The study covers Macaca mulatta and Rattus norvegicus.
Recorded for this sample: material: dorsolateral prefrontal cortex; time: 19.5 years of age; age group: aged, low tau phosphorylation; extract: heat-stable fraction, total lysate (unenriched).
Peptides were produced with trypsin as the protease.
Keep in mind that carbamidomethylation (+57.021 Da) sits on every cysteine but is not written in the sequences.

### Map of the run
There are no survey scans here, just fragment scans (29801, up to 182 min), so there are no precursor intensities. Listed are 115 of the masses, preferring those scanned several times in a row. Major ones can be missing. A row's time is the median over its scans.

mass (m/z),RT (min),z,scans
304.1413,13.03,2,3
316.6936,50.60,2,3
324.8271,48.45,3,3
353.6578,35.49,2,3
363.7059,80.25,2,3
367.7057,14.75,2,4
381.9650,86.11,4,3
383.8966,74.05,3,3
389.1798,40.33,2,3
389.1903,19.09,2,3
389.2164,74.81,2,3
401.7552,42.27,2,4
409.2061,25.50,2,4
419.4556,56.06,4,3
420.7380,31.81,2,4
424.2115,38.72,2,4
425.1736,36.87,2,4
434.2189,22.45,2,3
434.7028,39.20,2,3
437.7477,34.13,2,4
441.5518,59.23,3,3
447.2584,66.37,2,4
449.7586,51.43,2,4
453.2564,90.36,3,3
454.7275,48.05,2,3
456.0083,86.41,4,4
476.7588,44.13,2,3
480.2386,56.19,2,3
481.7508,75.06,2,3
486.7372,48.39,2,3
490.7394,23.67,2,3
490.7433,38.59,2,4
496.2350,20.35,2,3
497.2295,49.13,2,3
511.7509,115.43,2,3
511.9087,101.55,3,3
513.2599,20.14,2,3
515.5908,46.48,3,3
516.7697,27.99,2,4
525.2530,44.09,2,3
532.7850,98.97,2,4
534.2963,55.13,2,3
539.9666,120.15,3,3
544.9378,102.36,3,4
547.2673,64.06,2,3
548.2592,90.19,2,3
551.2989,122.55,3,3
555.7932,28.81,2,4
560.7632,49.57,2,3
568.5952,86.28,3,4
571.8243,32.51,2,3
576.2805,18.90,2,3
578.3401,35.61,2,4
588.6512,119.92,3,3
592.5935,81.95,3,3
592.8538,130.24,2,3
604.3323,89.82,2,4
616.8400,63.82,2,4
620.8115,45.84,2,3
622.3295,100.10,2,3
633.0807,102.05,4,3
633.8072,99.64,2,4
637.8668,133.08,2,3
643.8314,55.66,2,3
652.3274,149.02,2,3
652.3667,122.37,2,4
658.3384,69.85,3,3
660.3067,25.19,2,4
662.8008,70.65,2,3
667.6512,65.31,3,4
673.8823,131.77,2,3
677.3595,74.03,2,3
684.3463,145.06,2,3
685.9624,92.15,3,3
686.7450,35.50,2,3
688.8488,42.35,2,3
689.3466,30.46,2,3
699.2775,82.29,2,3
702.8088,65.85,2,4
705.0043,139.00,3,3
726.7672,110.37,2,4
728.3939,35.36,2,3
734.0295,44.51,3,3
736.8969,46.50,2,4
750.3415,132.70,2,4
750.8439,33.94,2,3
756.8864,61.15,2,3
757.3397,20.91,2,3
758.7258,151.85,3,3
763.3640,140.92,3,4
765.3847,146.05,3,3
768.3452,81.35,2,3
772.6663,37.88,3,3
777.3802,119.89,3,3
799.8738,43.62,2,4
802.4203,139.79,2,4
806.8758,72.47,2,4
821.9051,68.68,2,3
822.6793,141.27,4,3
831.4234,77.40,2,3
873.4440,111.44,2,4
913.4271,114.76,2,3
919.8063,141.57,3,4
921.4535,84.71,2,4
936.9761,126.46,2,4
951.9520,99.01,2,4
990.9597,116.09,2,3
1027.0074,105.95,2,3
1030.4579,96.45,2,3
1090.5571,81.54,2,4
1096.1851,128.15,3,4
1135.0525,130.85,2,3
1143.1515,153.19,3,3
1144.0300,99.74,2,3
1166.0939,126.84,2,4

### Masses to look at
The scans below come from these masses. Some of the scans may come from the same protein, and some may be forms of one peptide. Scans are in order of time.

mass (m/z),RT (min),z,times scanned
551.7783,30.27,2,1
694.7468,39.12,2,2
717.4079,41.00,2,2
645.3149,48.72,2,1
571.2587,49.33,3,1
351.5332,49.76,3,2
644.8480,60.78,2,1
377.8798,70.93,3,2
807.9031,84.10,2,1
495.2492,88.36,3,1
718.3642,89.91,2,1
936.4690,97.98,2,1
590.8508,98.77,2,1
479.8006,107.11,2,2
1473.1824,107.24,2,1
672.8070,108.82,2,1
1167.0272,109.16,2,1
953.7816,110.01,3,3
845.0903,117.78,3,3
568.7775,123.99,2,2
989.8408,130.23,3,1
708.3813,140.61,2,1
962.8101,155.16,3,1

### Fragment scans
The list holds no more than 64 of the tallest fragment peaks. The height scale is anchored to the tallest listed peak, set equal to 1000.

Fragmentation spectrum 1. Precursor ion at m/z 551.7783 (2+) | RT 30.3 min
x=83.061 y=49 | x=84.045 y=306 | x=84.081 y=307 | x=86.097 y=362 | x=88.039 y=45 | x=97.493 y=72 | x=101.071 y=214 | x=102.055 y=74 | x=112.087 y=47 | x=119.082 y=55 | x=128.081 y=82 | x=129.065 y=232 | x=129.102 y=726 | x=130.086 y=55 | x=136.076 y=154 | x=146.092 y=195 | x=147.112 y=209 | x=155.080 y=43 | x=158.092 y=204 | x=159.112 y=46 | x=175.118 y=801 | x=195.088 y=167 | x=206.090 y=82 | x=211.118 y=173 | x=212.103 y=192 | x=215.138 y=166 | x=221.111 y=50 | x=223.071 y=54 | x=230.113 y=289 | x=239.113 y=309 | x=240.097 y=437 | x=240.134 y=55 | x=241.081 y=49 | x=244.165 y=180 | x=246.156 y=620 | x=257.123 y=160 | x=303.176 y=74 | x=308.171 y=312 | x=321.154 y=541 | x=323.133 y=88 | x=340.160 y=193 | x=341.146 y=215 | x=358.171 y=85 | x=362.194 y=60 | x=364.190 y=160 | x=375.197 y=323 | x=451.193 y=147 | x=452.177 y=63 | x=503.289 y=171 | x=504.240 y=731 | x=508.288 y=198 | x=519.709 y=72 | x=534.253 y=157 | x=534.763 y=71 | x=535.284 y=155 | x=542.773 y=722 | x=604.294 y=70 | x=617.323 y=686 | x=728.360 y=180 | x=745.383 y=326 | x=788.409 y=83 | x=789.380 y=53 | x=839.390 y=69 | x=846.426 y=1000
Peak assignments:
175.12,y1 +R
246.16,y2 +A
375.20,y3 +E
504.24,y4 +E
617.32,y5 +I
745.38,y6 +Q
846.43,y7 +T
257.12,b2 +QQ
358.17,b3 +T
728.36,b6 +QIE
158.09,y1-NH3
364.19,y6-H2O++
239.11,b2-H2O
240.10,b2-NH3
340.16,b3-H2O
341.15,b3-NH3
839.39,b7-H2O
101.07,a1
542.77,prec-H2O++
212.10,internal QT-H2O
230.11,internal QT
84.05,imm. E-H2O
86.10,imm. L/I
102.06,imm. E
112.09,imm. R-NH3
Top hit: QQTQIEEAR
Certainty: 99%
Source protein: Agrin (AGRN, A0A1D5QLN8)

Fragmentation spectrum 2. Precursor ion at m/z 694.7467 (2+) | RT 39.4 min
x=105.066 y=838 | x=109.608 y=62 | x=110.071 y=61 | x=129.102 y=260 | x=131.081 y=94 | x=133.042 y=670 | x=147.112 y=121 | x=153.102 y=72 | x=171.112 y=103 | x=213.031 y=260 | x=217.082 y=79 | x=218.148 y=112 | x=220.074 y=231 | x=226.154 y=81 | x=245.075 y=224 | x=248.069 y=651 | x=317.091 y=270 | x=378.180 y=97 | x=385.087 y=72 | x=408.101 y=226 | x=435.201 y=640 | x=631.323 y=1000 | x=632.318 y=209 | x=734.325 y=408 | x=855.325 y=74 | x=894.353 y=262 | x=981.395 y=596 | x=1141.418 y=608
Peak assignments: no ion series assigned
Top hit: not identified

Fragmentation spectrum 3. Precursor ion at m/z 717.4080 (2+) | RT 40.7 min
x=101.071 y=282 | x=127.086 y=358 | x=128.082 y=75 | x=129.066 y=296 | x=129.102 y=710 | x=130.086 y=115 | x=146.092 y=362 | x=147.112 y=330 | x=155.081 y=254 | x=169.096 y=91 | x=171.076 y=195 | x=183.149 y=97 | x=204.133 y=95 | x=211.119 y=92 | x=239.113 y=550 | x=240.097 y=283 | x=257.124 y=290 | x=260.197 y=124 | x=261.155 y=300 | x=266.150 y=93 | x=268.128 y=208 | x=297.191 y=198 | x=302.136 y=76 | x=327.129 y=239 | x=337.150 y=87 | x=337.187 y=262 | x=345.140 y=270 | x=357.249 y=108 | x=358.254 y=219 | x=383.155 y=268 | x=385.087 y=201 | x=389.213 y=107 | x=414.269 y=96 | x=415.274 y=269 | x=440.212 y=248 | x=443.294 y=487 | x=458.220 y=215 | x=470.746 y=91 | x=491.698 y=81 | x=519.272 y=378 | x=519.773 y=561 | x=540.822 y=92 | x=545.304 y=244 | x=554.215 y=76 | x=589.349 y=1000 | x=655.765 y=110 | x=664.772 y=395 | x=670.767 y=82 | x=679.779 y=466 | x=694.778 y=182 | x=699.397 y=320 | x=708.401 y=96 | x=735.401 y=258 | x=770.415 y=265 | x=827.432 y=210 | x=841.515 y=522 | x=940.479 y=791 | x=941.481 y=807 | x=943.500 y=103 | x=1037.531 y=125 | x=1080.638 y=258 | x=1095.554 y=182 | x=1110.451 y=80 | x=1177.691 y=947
Peak assignments:
147.11,y1 +K
443.29,y4 +PAK
841.52,y8
1080.64,y11 +PAA
540.82,y11++
1177.69,y12 +P
589.35,y12++
257.12,b2 +QQ
129.10,y1-H2O
130.09,y1-NH3
239.11,b2-H2O
240.10,b2-NH3
337.15,b3-NH3
101.07,a1
708.40,prec-H2O++
266.15,internal PPA
297.19,internal PAK
337.19,internal PPAA
Top hit: QQPPAAPTTVPAKK
Certainty: 90%
Source protein: BM88 antigen (EGK_05829, A0A8J8Y4J7)

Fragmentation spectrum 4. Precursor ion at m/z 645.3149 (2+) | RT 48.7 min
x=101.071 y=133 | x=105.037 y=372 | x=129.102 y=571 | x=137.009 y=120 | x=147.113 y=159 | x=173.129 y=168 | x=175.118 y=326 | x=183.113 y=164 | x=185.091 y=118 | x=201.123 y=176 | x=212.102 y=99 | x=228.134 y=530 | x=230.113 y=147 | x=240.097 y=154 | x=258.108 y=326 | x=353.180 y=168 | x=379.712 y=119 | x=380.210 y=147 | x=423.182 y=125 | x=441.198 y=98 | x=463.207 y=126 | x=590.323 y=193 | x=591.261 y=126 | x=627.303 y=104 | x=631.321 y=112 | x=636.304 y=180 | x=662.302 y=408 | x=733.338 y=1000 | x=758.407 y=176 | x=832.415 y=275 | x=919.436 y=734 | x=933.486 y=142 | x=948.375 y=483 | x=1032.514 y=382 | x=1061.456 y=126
Peak assignments:
175.12,y1 +R
463.21,y4 +GAC
591.26,y5 +Q
662.30,y6 +A
733.34,y7 +A
832.42,y8 +V
919.44,y9 +S
1032.51,y10 +L
258.11,b2 +QE
240.10,b2-H2O
353.18,b3-H2O
441.20,b4-NH3
101.07,a1
230.11,a2
636.30,prec-H2O++
173.13,internal LS-CO
183.11,internal LS-H2O
201.12,internal LS
Top hit: QELSVAAQGACR
Certainty: 99%
Source protein: Agrin (AGRN, A0A1D5QLN8)

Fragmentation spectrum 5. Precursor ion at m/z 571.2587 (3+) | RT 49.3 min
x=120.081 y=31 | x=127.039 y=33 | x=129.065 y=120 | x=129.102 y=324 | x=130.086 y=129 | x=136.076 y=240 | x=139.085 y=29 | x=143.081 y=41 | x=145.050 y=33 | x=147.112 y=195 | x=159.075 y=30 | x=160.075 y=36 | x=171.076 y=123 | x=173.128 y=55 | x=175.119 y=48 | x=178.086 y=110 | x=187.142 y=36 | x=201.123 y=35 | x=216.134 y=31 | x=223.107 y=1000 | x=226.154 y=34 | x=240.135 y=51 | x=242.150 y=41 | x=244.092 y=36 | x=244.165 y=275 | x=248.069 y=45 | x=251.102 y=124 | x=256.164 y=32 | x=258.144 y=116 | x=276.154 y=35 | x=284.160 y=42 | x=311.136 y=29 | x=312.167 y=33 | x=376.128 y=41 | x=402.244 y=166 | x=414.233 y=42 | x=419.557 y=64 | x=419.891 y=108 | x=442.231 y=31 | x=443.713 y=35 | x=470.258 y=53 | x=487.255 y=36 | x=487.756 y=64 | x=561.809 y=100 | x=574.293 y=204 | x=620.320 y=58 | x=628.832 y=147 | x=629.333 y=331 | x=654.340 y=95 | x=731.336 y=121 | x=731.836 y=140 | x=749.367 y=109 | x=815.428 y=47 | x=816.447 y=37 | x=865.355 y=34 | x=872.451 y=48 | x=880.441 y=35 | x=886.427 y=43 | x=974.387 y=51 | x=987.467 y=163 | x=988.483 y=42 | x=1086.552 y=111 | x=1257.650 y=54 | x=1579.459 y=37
Peak assignments:
147.11,y1 +K
276.15,y2 +E
620.32,y6
749.37,y7 +E
886.43,y8 +H
443.71,y8++
987.47,y9 +T
1086.55,y10 +V
731.34,y13++ +SCQ
251.10,b2 +SY
129.10,y1-H2O
130.09,y1-NH3
258.14,y2-H2O
223.11,a2
376.13,internal SCQ
136.08,imm. Y
731.84,y13++ 13C
Top hit: SYSCQVTHEGSTVEK
Certainty: 99%
Source protein: Ig-like domain-containing protein (F6QQP0)

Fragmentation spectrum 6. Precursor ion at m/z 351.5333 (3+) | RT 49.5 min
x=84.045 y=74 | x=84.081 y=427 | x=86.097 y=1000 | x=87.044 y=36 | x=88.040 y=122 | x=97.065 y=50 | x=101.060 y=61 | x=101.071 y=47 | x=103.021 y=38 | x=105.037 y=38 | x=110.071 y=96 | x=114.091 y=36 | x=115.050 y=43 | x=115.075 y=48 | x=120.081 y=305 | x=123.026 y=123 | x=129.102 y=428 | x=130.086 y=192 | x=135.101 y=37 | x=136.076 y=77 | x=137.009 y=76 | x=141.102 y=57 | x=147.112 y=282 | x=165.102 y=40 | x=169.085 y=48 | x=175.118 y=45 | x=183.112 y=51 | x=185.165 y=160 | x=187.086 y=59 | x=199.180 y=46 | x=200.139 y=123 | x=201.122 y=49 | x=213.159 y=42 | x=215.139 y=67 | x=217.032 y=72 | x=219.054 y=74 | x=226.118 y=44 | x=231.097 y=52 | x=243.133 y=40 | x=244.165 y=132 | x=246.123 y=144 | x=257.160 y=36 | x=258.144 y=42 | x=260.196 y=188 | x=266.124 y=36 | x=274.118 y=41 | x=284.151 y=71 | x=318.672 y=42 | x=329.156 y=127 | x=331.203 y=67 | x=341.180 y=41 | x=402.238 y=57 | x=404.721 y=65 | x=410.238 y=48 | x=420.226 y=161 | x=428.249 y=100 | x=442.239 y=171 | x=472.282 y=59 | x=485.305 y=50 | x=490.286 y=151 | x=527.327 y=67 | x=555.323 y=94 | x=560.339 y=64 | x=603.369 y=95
Peak assignments:
147.11,y1 +K
129.10,y1-H2O
130.09,y1-NH3
257.16,y2-H2O
258.14,y2-NH3
404.72,y7-NH3++
200.14,a2
84.05,imm. Q-NH3
84.08,imm. K-NH3
86.10,imm. L/I
101.07,imm. Q
110.07,imm. H
Top hit: NIQATLHQK
Certainty: 60%
Source protein: Early endosome antigen 1 (EEA1, A0A5F7ZEM7), if the peptide is right

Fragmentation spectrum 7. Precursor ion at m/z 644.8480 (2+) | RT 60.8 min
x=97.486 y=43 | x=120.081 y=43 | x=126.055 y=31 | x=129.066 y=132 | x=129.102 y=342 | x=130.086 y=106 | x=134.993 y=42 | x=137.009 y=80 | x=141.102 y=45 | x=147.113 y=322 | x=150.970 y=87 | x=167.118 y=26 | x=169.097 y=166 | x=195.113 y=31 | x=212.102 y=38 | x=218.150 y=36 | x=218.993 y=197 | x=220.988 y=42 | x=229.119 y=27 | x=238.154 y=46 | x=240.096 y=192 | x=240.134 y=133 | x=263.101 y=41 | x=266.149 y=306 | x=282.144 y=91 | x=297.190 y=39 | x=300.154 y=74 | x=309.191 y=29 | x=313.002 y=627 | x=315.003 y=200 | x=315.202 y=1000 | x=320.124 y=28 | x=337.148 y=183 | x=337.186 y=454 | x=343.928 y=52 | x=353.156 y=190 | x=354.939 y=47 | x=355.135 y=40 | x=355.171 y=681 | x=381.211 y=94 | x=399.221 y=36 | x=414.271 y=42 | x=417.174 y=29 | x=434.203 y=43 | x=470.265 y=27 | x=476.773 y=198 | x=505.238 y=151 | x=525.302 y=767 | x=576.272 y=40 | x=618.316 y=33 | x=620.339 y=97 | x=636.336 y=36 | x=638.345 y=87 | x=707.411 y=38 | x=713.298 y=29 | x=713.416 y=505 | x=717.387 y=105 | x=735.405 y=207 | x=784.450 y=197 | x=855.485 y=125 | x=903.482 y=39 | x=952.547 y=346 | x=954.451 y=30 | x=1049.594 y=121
Peak assignments:
147.11,y1 +K
218.15,y2 +A
315.20,y3 +P
414.27,y4 +V
713.42,y7 +PTT
784.45,y8 +A
855.49,y9 +A
952.55,y10 +P
476.77,y10++
1049.59,y11 +P
525.30,y11++
240.10,b2 +(pyro)-QQ
337.15,b3 +P
434.20,b4 +P
505.24,b5 +A
576.27,b6 +A
129.10,y1-H2O
130.09,y1-NH3
297.19,y3-H2O
320.12,b3-NH3
417.17,b4-NH3
212.10,a2
636.34,prec-NH3++
141.10,internal PA-CO
167.12,internal PP-CO
169.10,internal PA
195.11,internal PP
240.13,internal PAA
266.15,internal PPA
282.14,internal PTT-H2O
300.15,internal PTT
337.19,internal PPAA
399.22,internal PTTV
Top hit: (pyro)-QQPPAAPTTVPAK
Certainty: 99%
Source protein: BM88 antigen (EGK_05829, A0A8J8Y4J7)

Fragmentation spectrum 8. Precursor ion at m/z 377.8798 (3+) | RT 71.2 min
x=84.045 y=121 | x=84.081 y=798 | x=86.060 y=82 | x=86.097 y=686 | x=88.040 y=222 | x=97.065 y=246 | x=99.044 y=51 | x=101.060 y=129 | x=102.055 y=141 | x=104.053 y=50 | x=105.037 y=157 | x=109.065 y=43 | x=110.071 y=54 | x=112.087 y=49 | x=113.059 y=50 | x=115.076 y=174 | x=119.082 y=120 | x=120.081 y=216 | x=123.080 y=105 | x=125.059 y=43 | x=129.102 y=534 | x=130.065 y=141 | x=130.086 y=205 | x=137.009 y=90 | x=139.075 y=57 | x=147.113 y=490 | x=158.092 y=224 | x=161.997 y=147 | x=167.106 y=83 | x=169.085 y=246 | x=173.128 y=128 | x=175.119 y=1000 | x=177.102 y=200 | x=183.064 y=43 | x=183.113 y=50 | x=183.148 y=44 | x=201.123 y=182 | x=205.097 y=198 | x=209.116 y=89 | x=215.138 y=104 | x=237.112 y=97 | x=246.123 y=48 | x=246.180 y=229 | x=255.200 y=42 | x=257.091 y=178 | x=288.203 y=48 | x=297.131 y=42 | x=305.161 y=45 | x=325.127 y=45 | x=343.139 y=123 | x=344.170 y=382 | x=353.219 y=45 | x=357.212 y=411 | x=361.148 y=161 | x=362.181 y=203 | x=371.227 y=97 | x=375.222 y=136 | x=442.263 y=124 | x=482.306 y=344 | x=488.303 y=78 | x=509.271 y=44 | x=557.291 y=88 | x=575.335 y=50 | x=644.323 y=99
Peak assignments:
147.11,y1 +K
246.18,y2 +V
375.22,y3 +E
488.30,y4 +L
575.34,y5 +S
371.23,b3 +KLE
442.26,b4 +A
557.29,b5 +D
644.32,b6 +S
129.10,y1-H2O
130.09,y1-NH3
357.21,y3-H2O
353.22,b3-H2O
84.05,imm. E-H2O
84.08,imm. K-NH3
86.10,imm. L/I
88.04,imm. D
102.06,imm. E
Top hit: KLEADSLEVK
Certainty: 99%
Source protein: Early endosome antigen 1 (EEA1, A0A5F7ZEM7)

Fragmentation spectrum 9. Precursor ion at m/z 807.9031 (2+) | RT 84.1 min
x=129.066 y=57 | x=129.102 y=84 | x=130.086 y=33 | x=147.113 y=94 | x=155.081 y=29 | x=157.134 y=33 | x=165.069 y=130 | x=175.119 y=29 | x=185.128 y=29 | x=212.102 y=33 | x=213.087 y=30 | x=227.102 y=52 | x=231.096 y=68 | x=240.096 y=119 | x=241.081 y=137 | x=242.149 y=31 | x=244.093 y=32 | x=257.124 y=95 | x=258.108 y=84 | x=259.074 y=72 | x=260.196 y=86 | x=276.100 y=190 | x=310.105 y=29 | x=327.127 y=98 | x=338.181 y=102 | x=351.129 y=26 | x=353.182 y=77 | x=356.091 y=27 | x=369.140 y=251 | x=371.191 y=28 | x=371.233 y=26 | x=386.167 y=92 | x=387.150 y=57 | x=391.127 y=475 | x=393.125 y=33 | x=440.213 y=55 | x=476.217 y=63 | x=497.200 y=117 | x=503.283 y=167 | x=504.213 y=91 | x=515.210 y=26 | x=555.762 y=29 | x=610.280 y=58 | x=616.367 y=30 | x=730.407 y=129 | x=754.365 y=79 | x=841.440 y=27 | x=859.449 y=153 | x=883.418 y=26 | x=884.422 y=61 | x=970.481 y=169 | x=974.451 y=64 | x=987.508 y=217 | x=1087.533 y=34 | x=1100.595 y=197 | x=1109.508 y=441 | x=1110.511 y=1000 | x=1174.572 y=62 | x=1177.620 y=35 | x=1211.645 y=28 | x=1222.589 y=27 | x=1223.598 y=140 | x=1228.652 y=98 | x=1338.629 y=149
Peak assignments:
147.11,y1 +K
260.20,y2 +L
503.28,y4 +NE
616.37,y5 +I
730.41,y6 +N
859.45,y7 +E
987.51,y8 +Q
1100.60,y9 +L
1228.65,y10 +Q
387.15,b3 +EEQ
515.21,b4 +Q
129.10,y1-H2O
130.09,y1-NH3
371.23,y3-H2O
841.44,y7-H2O
970.48,y8-NH3
241.08,b2-H2O
369.14,b3-H2O
497.20,b4-H2O
610.28,b5-H2O
231.10,a2
353.18,internal LQE-H2O
371.19,internal LQE
386.17,internal EQQ
Top hit: EEQQLQENINELK
Certainty: 98%
Source protein: Early endosome antigen 1 (EEA1, A0A5F7ZEM7)

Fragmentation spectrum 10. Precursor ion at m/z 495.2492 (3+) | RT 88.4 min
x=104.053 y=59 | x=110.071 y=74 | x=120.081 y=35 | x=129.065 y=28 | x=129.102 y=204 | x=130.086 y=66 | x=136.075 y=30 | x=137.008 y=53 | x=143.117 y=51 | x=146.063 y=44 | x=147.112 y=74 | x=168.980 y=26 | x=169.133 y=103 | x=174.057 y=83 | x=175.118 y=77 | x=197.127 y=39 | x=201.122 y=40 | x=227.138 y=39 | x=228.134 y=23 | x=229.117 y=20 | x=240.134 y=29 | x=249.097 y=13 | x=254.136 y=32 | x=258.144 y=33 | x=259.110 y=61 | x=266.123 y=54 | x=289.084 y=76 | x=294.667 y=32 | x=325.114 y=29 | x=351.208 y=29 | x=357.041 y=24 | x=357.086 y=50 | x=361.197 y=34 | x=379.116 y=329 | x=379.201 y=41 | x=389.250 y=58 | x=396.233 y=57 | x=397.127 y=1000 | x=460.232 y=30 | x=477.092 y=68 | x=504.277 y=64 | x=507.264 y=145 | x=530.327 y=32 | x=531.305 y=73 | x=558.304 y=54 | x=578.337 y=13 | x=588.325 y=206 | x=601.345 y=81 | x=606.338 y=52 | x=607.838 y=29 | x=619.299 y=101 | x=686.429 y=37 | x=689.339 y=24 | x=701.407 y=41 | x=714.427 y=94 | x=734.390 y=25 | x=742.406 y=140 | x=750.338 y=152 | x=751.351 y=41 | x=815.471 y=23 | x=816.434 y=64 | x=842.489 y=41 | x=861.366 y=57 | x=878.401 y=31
Peak assignments:
175.12,y1 +R
389.25,y3 +TL
504.28,y4 +D
619.30,y5 +D
750.34,y6 +M
878.40,y7 +Q
266.12,b2 +HQ
507.26,b4 +LQ
254.14,b4++
606.34,b5 +V
734.39,b6 +Q
861.37,y7-NH3
249.10,b2-NH3
361.20,b3-H2O
588.33,b5-H2O
294.67,b5-H2O++
351.21,a3
578.34,a5
104.05,imm. M
110.07,imm. H
Top hit: HQLQVQMDDTLR
Certainty: 99%
Source protein: Early endosome antigen 1 (EEA1, A0A5F7ZEM7)

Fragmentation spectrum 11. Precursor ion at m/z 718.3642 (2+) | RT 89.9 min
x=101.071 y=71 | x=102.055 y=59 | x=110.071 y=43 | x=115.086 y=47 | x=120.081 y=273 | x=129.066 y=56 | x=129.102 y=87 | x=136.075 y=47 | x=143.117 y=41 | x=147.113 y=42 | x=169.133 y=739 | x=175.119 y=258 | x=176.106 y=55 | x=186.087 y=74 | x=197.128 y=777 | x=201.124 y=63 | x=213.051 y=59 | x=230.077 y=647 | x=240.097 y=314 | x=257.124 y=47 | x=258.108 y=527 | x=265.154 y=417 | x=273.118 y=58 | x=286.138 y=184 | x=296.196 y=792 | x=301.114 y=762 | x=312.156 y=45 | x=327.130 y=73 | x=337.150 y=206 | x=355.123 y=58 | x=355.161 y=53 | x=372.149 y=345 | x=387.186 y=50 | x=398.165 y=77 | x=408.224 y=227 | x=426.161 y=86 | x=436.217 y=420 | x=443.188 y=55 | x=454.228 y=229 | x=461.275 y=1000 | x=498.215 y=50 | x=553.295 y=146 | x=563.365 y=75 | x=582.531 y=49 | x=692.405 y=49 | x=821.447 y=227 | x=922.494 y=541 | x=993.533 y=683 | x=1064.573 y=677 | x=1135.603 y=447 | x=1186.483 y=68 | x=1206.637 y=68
Peak assignments:
175.12,y1 +R
563.37,y4 +FIK
692.41,y5 +E
821.45,y6 +E
922.49,y7 +T
993.53,y8 +A
1064.57,y9 +A
1135.60,y10 +A
1206.64,y11 +A
230.08,b2 +DN
301.11,b3 +A
372.15,b4 +A
443.19,b5 +A
213.05,b2-NH3
355.12,b4-NH3
426.16,b5-NH3
273.12,a3
186.09,internal NA
257.12,internal NAA
102.06,imm. E
120.08,imm. F
Top hit: DNAAAATEEFIKR
Certainty: 99%
Source protein: Fructose-bisphosphate aldolase (EGK_08328, A0A8J8Y737)

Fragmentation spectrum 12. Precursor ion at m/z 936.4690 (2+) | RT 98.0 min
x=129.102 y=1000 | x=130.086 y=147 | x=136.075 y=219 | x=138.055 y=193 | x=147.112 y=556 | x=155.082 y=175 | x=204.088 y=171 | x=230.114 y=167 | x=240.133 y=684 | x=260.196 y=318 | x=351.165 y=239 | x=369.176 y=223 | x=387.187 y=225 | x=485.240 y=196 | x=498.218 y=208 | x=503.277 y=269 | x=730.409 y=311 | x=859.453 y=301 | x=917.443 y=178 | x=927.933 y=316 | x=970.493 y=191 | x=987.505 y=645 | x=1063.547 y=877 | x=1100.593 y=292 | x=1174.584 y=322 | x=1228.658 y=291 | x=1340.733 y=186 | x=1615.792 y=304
Compared with scan 9, the neutral mass is about 257.13 Da heavier. The peaks in common include scan 9's y1, y2, y4, y6, y7, y8, y9 and y10.
Peak assignments:
147.11,y1 +K
260.20,y2 +L
503.28,y4 +NE
730.41,y6 +NI
859.45,y7 +E
987.51,y8 +Q
1100.59,y9 +L
1228.66,y10 +Q
387.19,b3 +EKE
129.10,y1-H2O
130.09,y1-NH3
970.49,y8-NH3
240.13,b2-H2O
369.18,b3-H2O
498.22,b4-H2O
Top hit: EKEEQQLQENINELK
Certainty: 99%
Source protein: Early endosome antigen 1 (EEA1, A0A5F7ZEM7)

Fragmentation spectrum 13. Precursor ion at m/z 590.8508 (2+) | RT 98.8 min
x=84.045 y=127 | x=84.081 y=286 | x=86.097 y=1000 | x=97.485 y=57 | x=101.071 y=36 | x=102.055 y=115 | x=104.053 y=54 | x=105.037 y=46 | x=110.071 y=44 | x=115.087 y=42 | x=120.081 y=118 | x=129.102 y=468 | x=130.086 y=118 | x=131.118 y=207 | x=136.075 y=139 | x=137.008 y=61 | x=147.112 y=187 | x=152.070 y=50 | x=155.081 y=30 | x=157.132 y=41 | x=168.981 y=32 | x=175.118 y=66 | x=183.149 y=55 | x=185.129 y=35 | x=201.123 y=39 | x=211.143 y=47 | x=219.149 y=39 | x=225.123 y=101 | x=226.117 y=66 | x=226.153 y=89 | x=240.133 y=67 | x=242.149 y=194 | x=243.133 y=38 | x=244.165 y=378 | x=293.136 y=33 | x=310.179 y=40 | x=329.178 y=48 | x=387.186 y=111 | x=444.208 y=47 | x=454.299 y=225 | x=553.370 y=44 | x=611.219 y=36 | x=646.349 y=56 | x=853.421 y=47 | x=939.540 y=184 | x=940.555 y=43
Peak assignments:
147.11,y1 +K
244.17,y2 +P
454.30,y4 +PI
553.37,y5 +V
939.54,y9
242.15,b2 +LQ
329.18,b3 +S
444.21,b4 +D
129.10,y1-H2O
130.09,y1-NH3
226.15,y2-H2O
225.12,b2-NH3
157.13,internal IA-CO
183.15,internal PI-CO
185.13,internal IA
211.14,internal PI
387.19,internal SDIA
84.05,imm. Q-NH3
84.08,imm. K-NH3
86.10,imm. L/I
101.07,imm. Q
Top hit: LQSDIAVPIPK
Certainty: 99%
Source protein: Quinone oxidoreductase (CRYZ, H9FQ79)

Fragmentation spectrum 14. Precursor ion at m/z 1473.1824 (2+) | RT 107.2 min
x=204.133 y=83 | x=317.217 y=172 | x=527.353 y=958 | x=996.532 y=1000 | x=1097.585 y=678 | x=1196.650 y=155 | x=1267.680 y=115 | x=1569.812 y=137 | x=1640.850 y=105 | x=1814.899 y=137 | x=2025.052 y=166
Peak assignments:
204.13,y2 +GK
317.22,y3 +L
527.35,y5 +PI
996.53,y9
1097.59,y10 +T
1196.65,y11 +V
1267.68,y12 +A
1569.81,y15 +SSQ
1640.85,y16 +A
1814.90,y18 +SS
2025.05,y20 +PL
Top hit: EEGDASEDSPLSSASSQAVTPDEQPILGK picked at isotope +1
Certainty: 90%
Source protein: Ermin (ERMN, A0A1D5Q5I2)

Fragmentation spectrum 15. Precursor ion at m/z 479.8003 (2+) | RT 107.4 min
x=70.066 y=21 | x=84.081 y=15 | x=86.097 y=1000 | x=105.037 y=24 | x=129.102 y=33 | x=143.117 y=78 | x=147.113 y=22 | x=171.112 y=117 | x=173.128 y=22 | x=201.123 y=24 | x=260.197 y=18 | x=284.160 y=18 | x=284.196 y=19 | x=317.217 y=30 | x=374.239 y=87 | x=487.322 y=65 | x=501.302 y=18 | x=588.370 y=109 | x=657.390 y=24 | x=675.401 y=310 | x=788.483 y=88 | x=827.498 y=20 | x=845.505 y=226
Peak assignments:
147.11,y1 +K
260.20,y2 +L
317.22,y3 +G
374.24,y4 +G
487.32,y5 +L
588.37,y6 +T
675.40,y7 +S
788.48,y8 +L
845.51,y9 +G
171.11,b2 +LG
284.20,b3 +L
129.10,y1-H2O
657.39,y7-H2O
827.50,y9-H2O
143.12,a2
173.13,internal LS-CO
201.12,internal LS
84.08,imm. K-NH3
86.10,imm. L/I
Top hit: LGLSTLGGLK
Certainty: 99%
Source protein: TPD52 like 2 (TPD52L2, A0A1D5QXB8)

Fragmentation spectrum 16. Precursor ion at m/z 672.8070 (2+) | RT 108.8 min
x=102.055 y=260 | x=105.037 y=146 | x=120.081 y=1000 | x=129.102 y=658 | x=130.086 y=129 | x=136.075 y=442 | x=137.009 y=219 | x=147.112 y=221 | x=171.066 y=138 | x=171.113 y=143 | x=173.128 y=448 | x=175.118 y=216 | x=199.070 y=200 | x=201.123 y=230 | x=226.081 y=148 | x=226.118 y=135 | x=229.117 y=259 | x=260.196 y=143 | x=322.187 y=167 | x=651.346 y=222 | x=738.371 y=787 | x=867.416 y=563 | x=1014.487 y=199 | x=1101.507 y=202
Peak assignments:
175.12,y1 +R
322.19,y2 +F
651.35,y5 +SLE
738.37,y6 +S
867.42,y7 +E
1014.49,y8 +F
1101.51,y9 +S
226.08,b2-H2O
102.06,a1
173.13,internal SL-CO
201.12,internal SL
120.08,imm. F
Top hit: ENSFESSLEFR
Certainty: 99%
Source protein: Serine/arginine repetitive matrix 2 (SRRM2, A0A1D5RIX1)

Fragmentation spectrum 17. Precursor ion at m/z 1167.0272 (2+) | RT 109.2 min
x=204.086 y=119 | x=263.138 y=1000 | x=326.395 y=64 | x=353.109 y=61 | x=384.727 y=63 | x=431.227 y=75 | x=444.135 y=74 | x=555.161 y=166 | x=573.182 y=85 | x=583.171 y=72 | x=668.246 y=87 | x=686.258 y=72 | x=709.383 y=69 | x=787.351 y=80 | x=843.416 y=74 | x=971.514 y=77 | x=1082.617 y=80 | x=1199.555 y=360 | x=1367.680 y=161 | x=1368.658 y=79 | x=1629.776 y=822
Peak assignments:
263.14,y2 +PF
431.23,y4 +PA
843.42,y8
971.51,y9 +K
1629.78,y17
573.18,b6-H2O
686.26,b7-H2O
Top hit: EN(deam)GSDSLPSSAGSGDKPLSDPAPF
Certainty: 60%
Source protein: TPD52 like 2 (TPD52L2, A0A1D5QXB8), if the peptide is right

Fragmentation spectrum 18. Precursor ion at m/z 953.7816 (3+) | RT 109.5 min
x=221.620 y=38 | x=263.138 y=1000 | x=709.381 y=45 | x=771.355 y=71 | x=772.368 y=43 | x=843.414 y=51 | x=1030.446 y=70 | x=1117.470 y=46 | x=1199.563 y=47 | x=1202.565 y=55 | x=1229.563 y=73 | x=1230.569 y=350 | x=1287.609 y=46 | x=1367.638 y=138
Peak assignments:
263.14,y2 +PF
843.41,y8
1287.61,y13
771.36,b7
1030.45,b10 +GSD
1117.47,b11 +S
1230.57,b12 +L
1202.57,a12
Top hit: VVGDREN(deam)GSDSLPSSAGSGDKPLSDPAPF
Certainty: 80%
Source protein: TPD52 like 2 (TPD52L2, A0A1D5QXB8), if the peptide is right

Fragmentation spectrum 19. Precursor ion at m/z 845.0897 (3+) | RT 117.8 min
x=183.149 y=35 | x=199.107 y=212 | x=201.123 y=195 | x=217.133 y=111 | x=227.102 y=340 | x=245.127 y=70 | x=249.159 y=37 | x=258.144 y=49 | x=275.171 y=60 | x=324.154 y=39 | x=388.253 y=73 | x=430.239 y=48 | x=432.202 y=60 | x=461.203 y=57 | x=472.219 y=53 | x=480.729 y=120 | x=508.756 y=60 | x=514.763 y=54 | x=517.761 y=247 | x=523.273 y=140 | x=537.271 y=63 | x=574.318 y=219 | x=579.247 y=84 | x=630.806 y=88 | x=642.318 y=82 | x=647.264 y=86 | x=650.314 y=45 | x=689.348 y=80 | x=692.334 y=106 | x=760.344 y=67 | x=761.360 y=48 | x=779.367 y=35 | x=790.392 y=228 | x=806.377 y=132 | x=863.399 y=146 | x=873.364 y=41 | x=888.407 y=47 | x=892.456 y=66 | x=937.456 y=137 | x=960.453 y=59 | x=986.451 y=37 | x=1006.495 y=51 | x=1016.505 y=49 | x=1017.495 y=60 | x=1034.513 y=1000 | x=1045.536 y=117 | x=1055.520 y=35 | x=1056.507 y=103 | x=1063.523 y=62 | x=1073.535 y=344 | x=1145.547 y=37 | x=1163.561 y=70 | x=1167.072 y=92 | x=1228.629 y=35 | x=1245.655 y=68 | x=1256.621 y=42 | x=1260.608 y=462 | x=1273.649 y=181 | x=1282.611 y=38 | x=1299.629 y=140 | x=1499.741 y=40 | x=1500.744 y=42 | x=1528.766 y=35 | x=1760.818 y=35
Peak assignments: no ion series assigned
Top hit: not identified

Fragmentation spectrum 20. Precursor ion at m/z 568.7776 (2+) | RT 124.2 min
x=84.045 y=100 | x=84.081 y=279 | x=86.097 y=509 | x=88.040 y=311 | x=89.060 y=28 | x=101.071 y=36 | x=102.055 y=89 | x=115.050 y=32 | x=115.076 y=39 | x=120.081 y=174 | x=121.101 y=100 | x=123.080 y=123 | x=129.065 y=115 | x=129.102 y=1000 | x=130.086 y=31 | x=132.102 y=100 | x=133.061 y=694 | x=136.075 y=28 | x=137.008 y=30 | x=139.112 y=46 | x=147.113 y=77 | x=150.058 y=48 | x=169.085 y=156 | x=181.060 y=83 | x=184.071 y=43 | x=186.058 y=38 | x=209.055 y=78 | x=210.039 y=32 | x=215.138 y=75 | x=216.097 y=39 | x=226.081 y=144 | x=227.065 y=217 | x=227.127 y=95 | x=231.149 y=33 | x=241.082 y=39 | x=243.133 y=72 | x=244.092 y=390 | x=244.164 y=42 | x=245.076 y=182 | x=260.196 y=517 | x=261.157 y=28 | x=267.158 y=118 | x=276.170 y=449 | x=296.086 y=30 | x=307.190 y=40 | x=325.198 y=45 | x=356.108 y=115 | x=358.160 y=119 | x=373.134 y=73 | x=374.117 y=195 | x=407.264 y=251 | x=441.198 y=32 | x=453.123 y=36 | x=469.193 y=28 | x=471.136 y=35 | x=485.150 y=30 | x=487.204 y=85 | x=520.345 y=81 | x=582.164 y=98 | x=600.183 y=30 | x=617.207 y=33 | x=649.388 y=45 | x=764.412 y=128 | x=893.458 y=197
Peak assignments:
132.10,y1 +L
260.20,y2 +K
407.26,y3 +F
520.35,y4 +I
649.39,y5 +E
325.20,y5++
764.41,y6 +D
893.46,y7 +E
244.09,b2 +DQ
373.13,b3 +E
617.21,b5 +DE
226.08,b2-H2O
227.07,b2-NH3
356.11,b3-NH3
471.14,b4-NH3
88.04,a1
216.10,a2
358.16,internal DEI
374.12,internal EDE
487.20,internal EDEI
84.05,imm. E-H2O
84.08,imm. K-NH3
86.10,imm. L/I
101.07,imm. Q
102.06,imm. E
120.08,imm. F
Top hit: DQEDEIFKL
Certainty: 99%
Source protein: LysM and putative peptidoglycan-binding domain-containing protein 1 (LYSMD1, H9Z8T1)

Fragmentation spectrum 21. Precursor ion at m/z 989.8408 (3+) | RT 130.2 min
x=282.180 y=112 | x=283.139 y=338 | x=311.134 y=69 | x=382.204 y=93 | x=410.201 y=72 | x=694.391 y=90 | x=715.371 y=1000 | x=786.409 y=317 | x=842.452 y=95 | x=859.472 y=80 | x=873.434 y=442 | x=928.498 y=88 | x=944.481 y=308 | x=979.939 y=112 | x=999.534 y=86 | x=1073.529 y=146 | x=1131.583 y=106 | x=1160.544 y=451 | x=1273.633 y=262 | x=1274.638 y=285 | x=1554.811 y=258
Peak assignments:
715.37,y6
786.41,y7 +A
873.43,y8 +S
944.48,y9 +A
1073.53,y10 +E
1160.54,y11 +S
1273.63,y12 +L
1554.81,y15 +PAI
859.47,b8
1131.58,b11 +SAN
694.39,b7-H2O
842.45,b8-NH3
928.50,b9-H2O
999.53,b10-H2O
282.18,internal PAI
283.14,internal ANP
1274.64,y12 13C
Top hit: VIQAQTAFSANPANPAILSEASAPISQDR
Certainty: 90%
Source protein: Syndecan binding protein (SDCBP, A0A1D5RHP0)

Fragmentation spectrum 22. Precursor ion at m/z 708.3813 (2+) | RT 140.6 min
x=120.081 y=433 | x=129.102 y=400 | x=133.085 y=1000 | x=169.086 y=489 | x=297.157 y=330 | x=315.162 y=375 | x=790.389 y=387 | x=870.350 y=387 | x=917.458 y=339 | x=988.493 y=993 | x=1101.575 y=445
Peak assignments:
917.46,y8
988.49,y9 +A
1101.58,y10 +L
315.16,b3 +NSI
297.16,b3-H2O
Top hit: NSILAQ(deam)VLDQSAR
Certainty: 40%
Other contenders: NSILAQVLDQ(deam)SAR (confidence 25%)
Source protein: Programmed cell death protein 5 (PDCD5, F6S8R2), if the peptide is right

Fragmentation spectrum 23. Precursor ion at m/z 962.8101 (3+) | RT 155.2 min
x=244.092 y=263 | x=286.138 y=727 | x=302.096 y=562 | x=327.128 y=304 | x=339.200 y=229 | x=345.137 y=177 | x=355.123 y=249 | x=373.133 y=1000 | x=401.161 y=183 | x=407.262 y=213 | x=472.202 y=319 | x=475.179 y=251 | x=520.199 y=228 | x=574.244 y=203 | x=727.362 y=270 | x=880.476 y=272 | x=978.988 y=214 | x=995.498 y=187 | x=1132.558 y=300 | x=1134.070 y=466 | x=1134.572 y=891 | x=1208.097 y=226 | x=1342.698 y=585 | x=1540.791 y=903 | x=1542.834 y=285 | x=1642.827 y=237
Peak assignments:
407.26,y3 +FLK
880.48,y8
995.50,y9 +D
1132.56,y10 +H
1342.70,y12 +PI
1540.79,y14 +PT
1134.07,y21++
244.09,b3 +AN(deam)G
373.13,b4 +E
472.20,b5 +V
355.12,b4-H2O
345.14,a4
286.14,internal GEV
302.10,internal N(deam)GE
1134.57,y21++ 13C
Top hit: AN(deam)GEVFPTLGQETPTPIHDLSASDFLK picked at isotope +1
Certainty: 90%
Source protein: LysM and putative peptidoglycan-binding domain-containing protein 1 (LYSMD1, H9Z8T1)

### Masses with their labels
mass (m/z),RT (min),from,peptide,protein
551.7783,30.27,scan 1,QQTQIEEAR,AGRN
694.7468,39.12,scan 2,unassigned,-
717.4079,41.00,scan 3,QQPPAAPTTVPAKK,BM88 antigen (A0A8J8Y4J7)
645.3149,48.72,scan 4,QELSVAAQGACR,AGRN
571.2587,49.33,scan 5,SYSCQVTHEGSTVEK,Ig-like domain-containing protein (F6QQP0)
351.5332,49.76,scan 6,NIQATLHQK (uncertain),"EEA1, if the peptide is right"
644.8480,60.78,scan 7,(pyro)-QQPPAAPTTVPAK,BM88 antigen (A0A8J8Y4J7)
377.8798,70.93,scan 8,KLEADSLEVK,EEA1
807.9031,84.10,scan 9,EEQQLQENINELK,EEA1
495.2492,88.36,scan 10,HQLQVQMDDTLR,EEA1
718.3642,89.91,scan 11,DNAAAATEEFIKR,Fructose-bisphosphate aldolase (A0A8J8Y737)
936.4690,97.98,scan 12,EKEEQQLQENINELK,EEA1
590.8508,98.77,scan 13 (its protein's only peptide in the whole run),LQSDIAVPIPK,CRYZ (rests on one peptide)
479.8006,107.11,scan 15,LGLSTLGGLK,TPD52L2
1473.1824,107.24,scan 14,EEGDASEDSPLSSASSQAVTPDEQPILGK picked at isotope +1,ERMN
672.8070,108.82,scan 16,ENSFESSLEFR,SRRM2
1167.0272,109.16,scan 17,EN(deam)GSDSLPSSAGSGDKPLSDPAPF (uncertain),"TPD52L2, if the peptide is right"
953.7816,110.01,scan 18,VVGDREN(deam)GSDSLPSSAGSGDKPLSDPAPF (uncertain),"TPD52L2, if the peptide is right"
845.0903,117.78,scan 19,unassigned,-
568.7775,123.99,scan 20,DQEDEIFKL,LYSMD1
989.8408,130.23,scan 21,VIQAQTAFSANPANPAILSEASAPISQDR,SDCBP
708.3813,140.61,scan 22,NSILAQ(deam)VLDQSAR (only a guess),"PDCD5, if the peptide is right"
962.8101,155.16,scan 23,AN(deam)GEVFPTLGQETPTPIHDLSASDFLK picked at isotope +1,LYSMD1

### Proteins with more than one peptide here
- Scans 1 and 4: 2 peptides of Agrin (AGRN, A0A1D5QLN8). These scans cover residues 651-659 and 739-750 of its 2067 residues.
- Scans 3 and 7: 2 peptides of BM88 antigen (EGK_05829, A0A8J8Y4J7). These scans cover residues 49-62 of its 152 residues.
- Scans 8, 9, 10 and 12: 4 peptides of Early endosome antigen 1 (EEA1, A0A5F7ZEM7). These scans cover residues 776-785, 941-952 and 993-1007 of its 1453 residues. Scan 6 may belong here too.
- Scans 20 and 23: 2 peptides of LysM and putative peptidoglycan-binding domain-containing protein 1 (LYSMD1, H9Z8T1). These scans cover residues 133-159 and 219-227 of its 227 residues.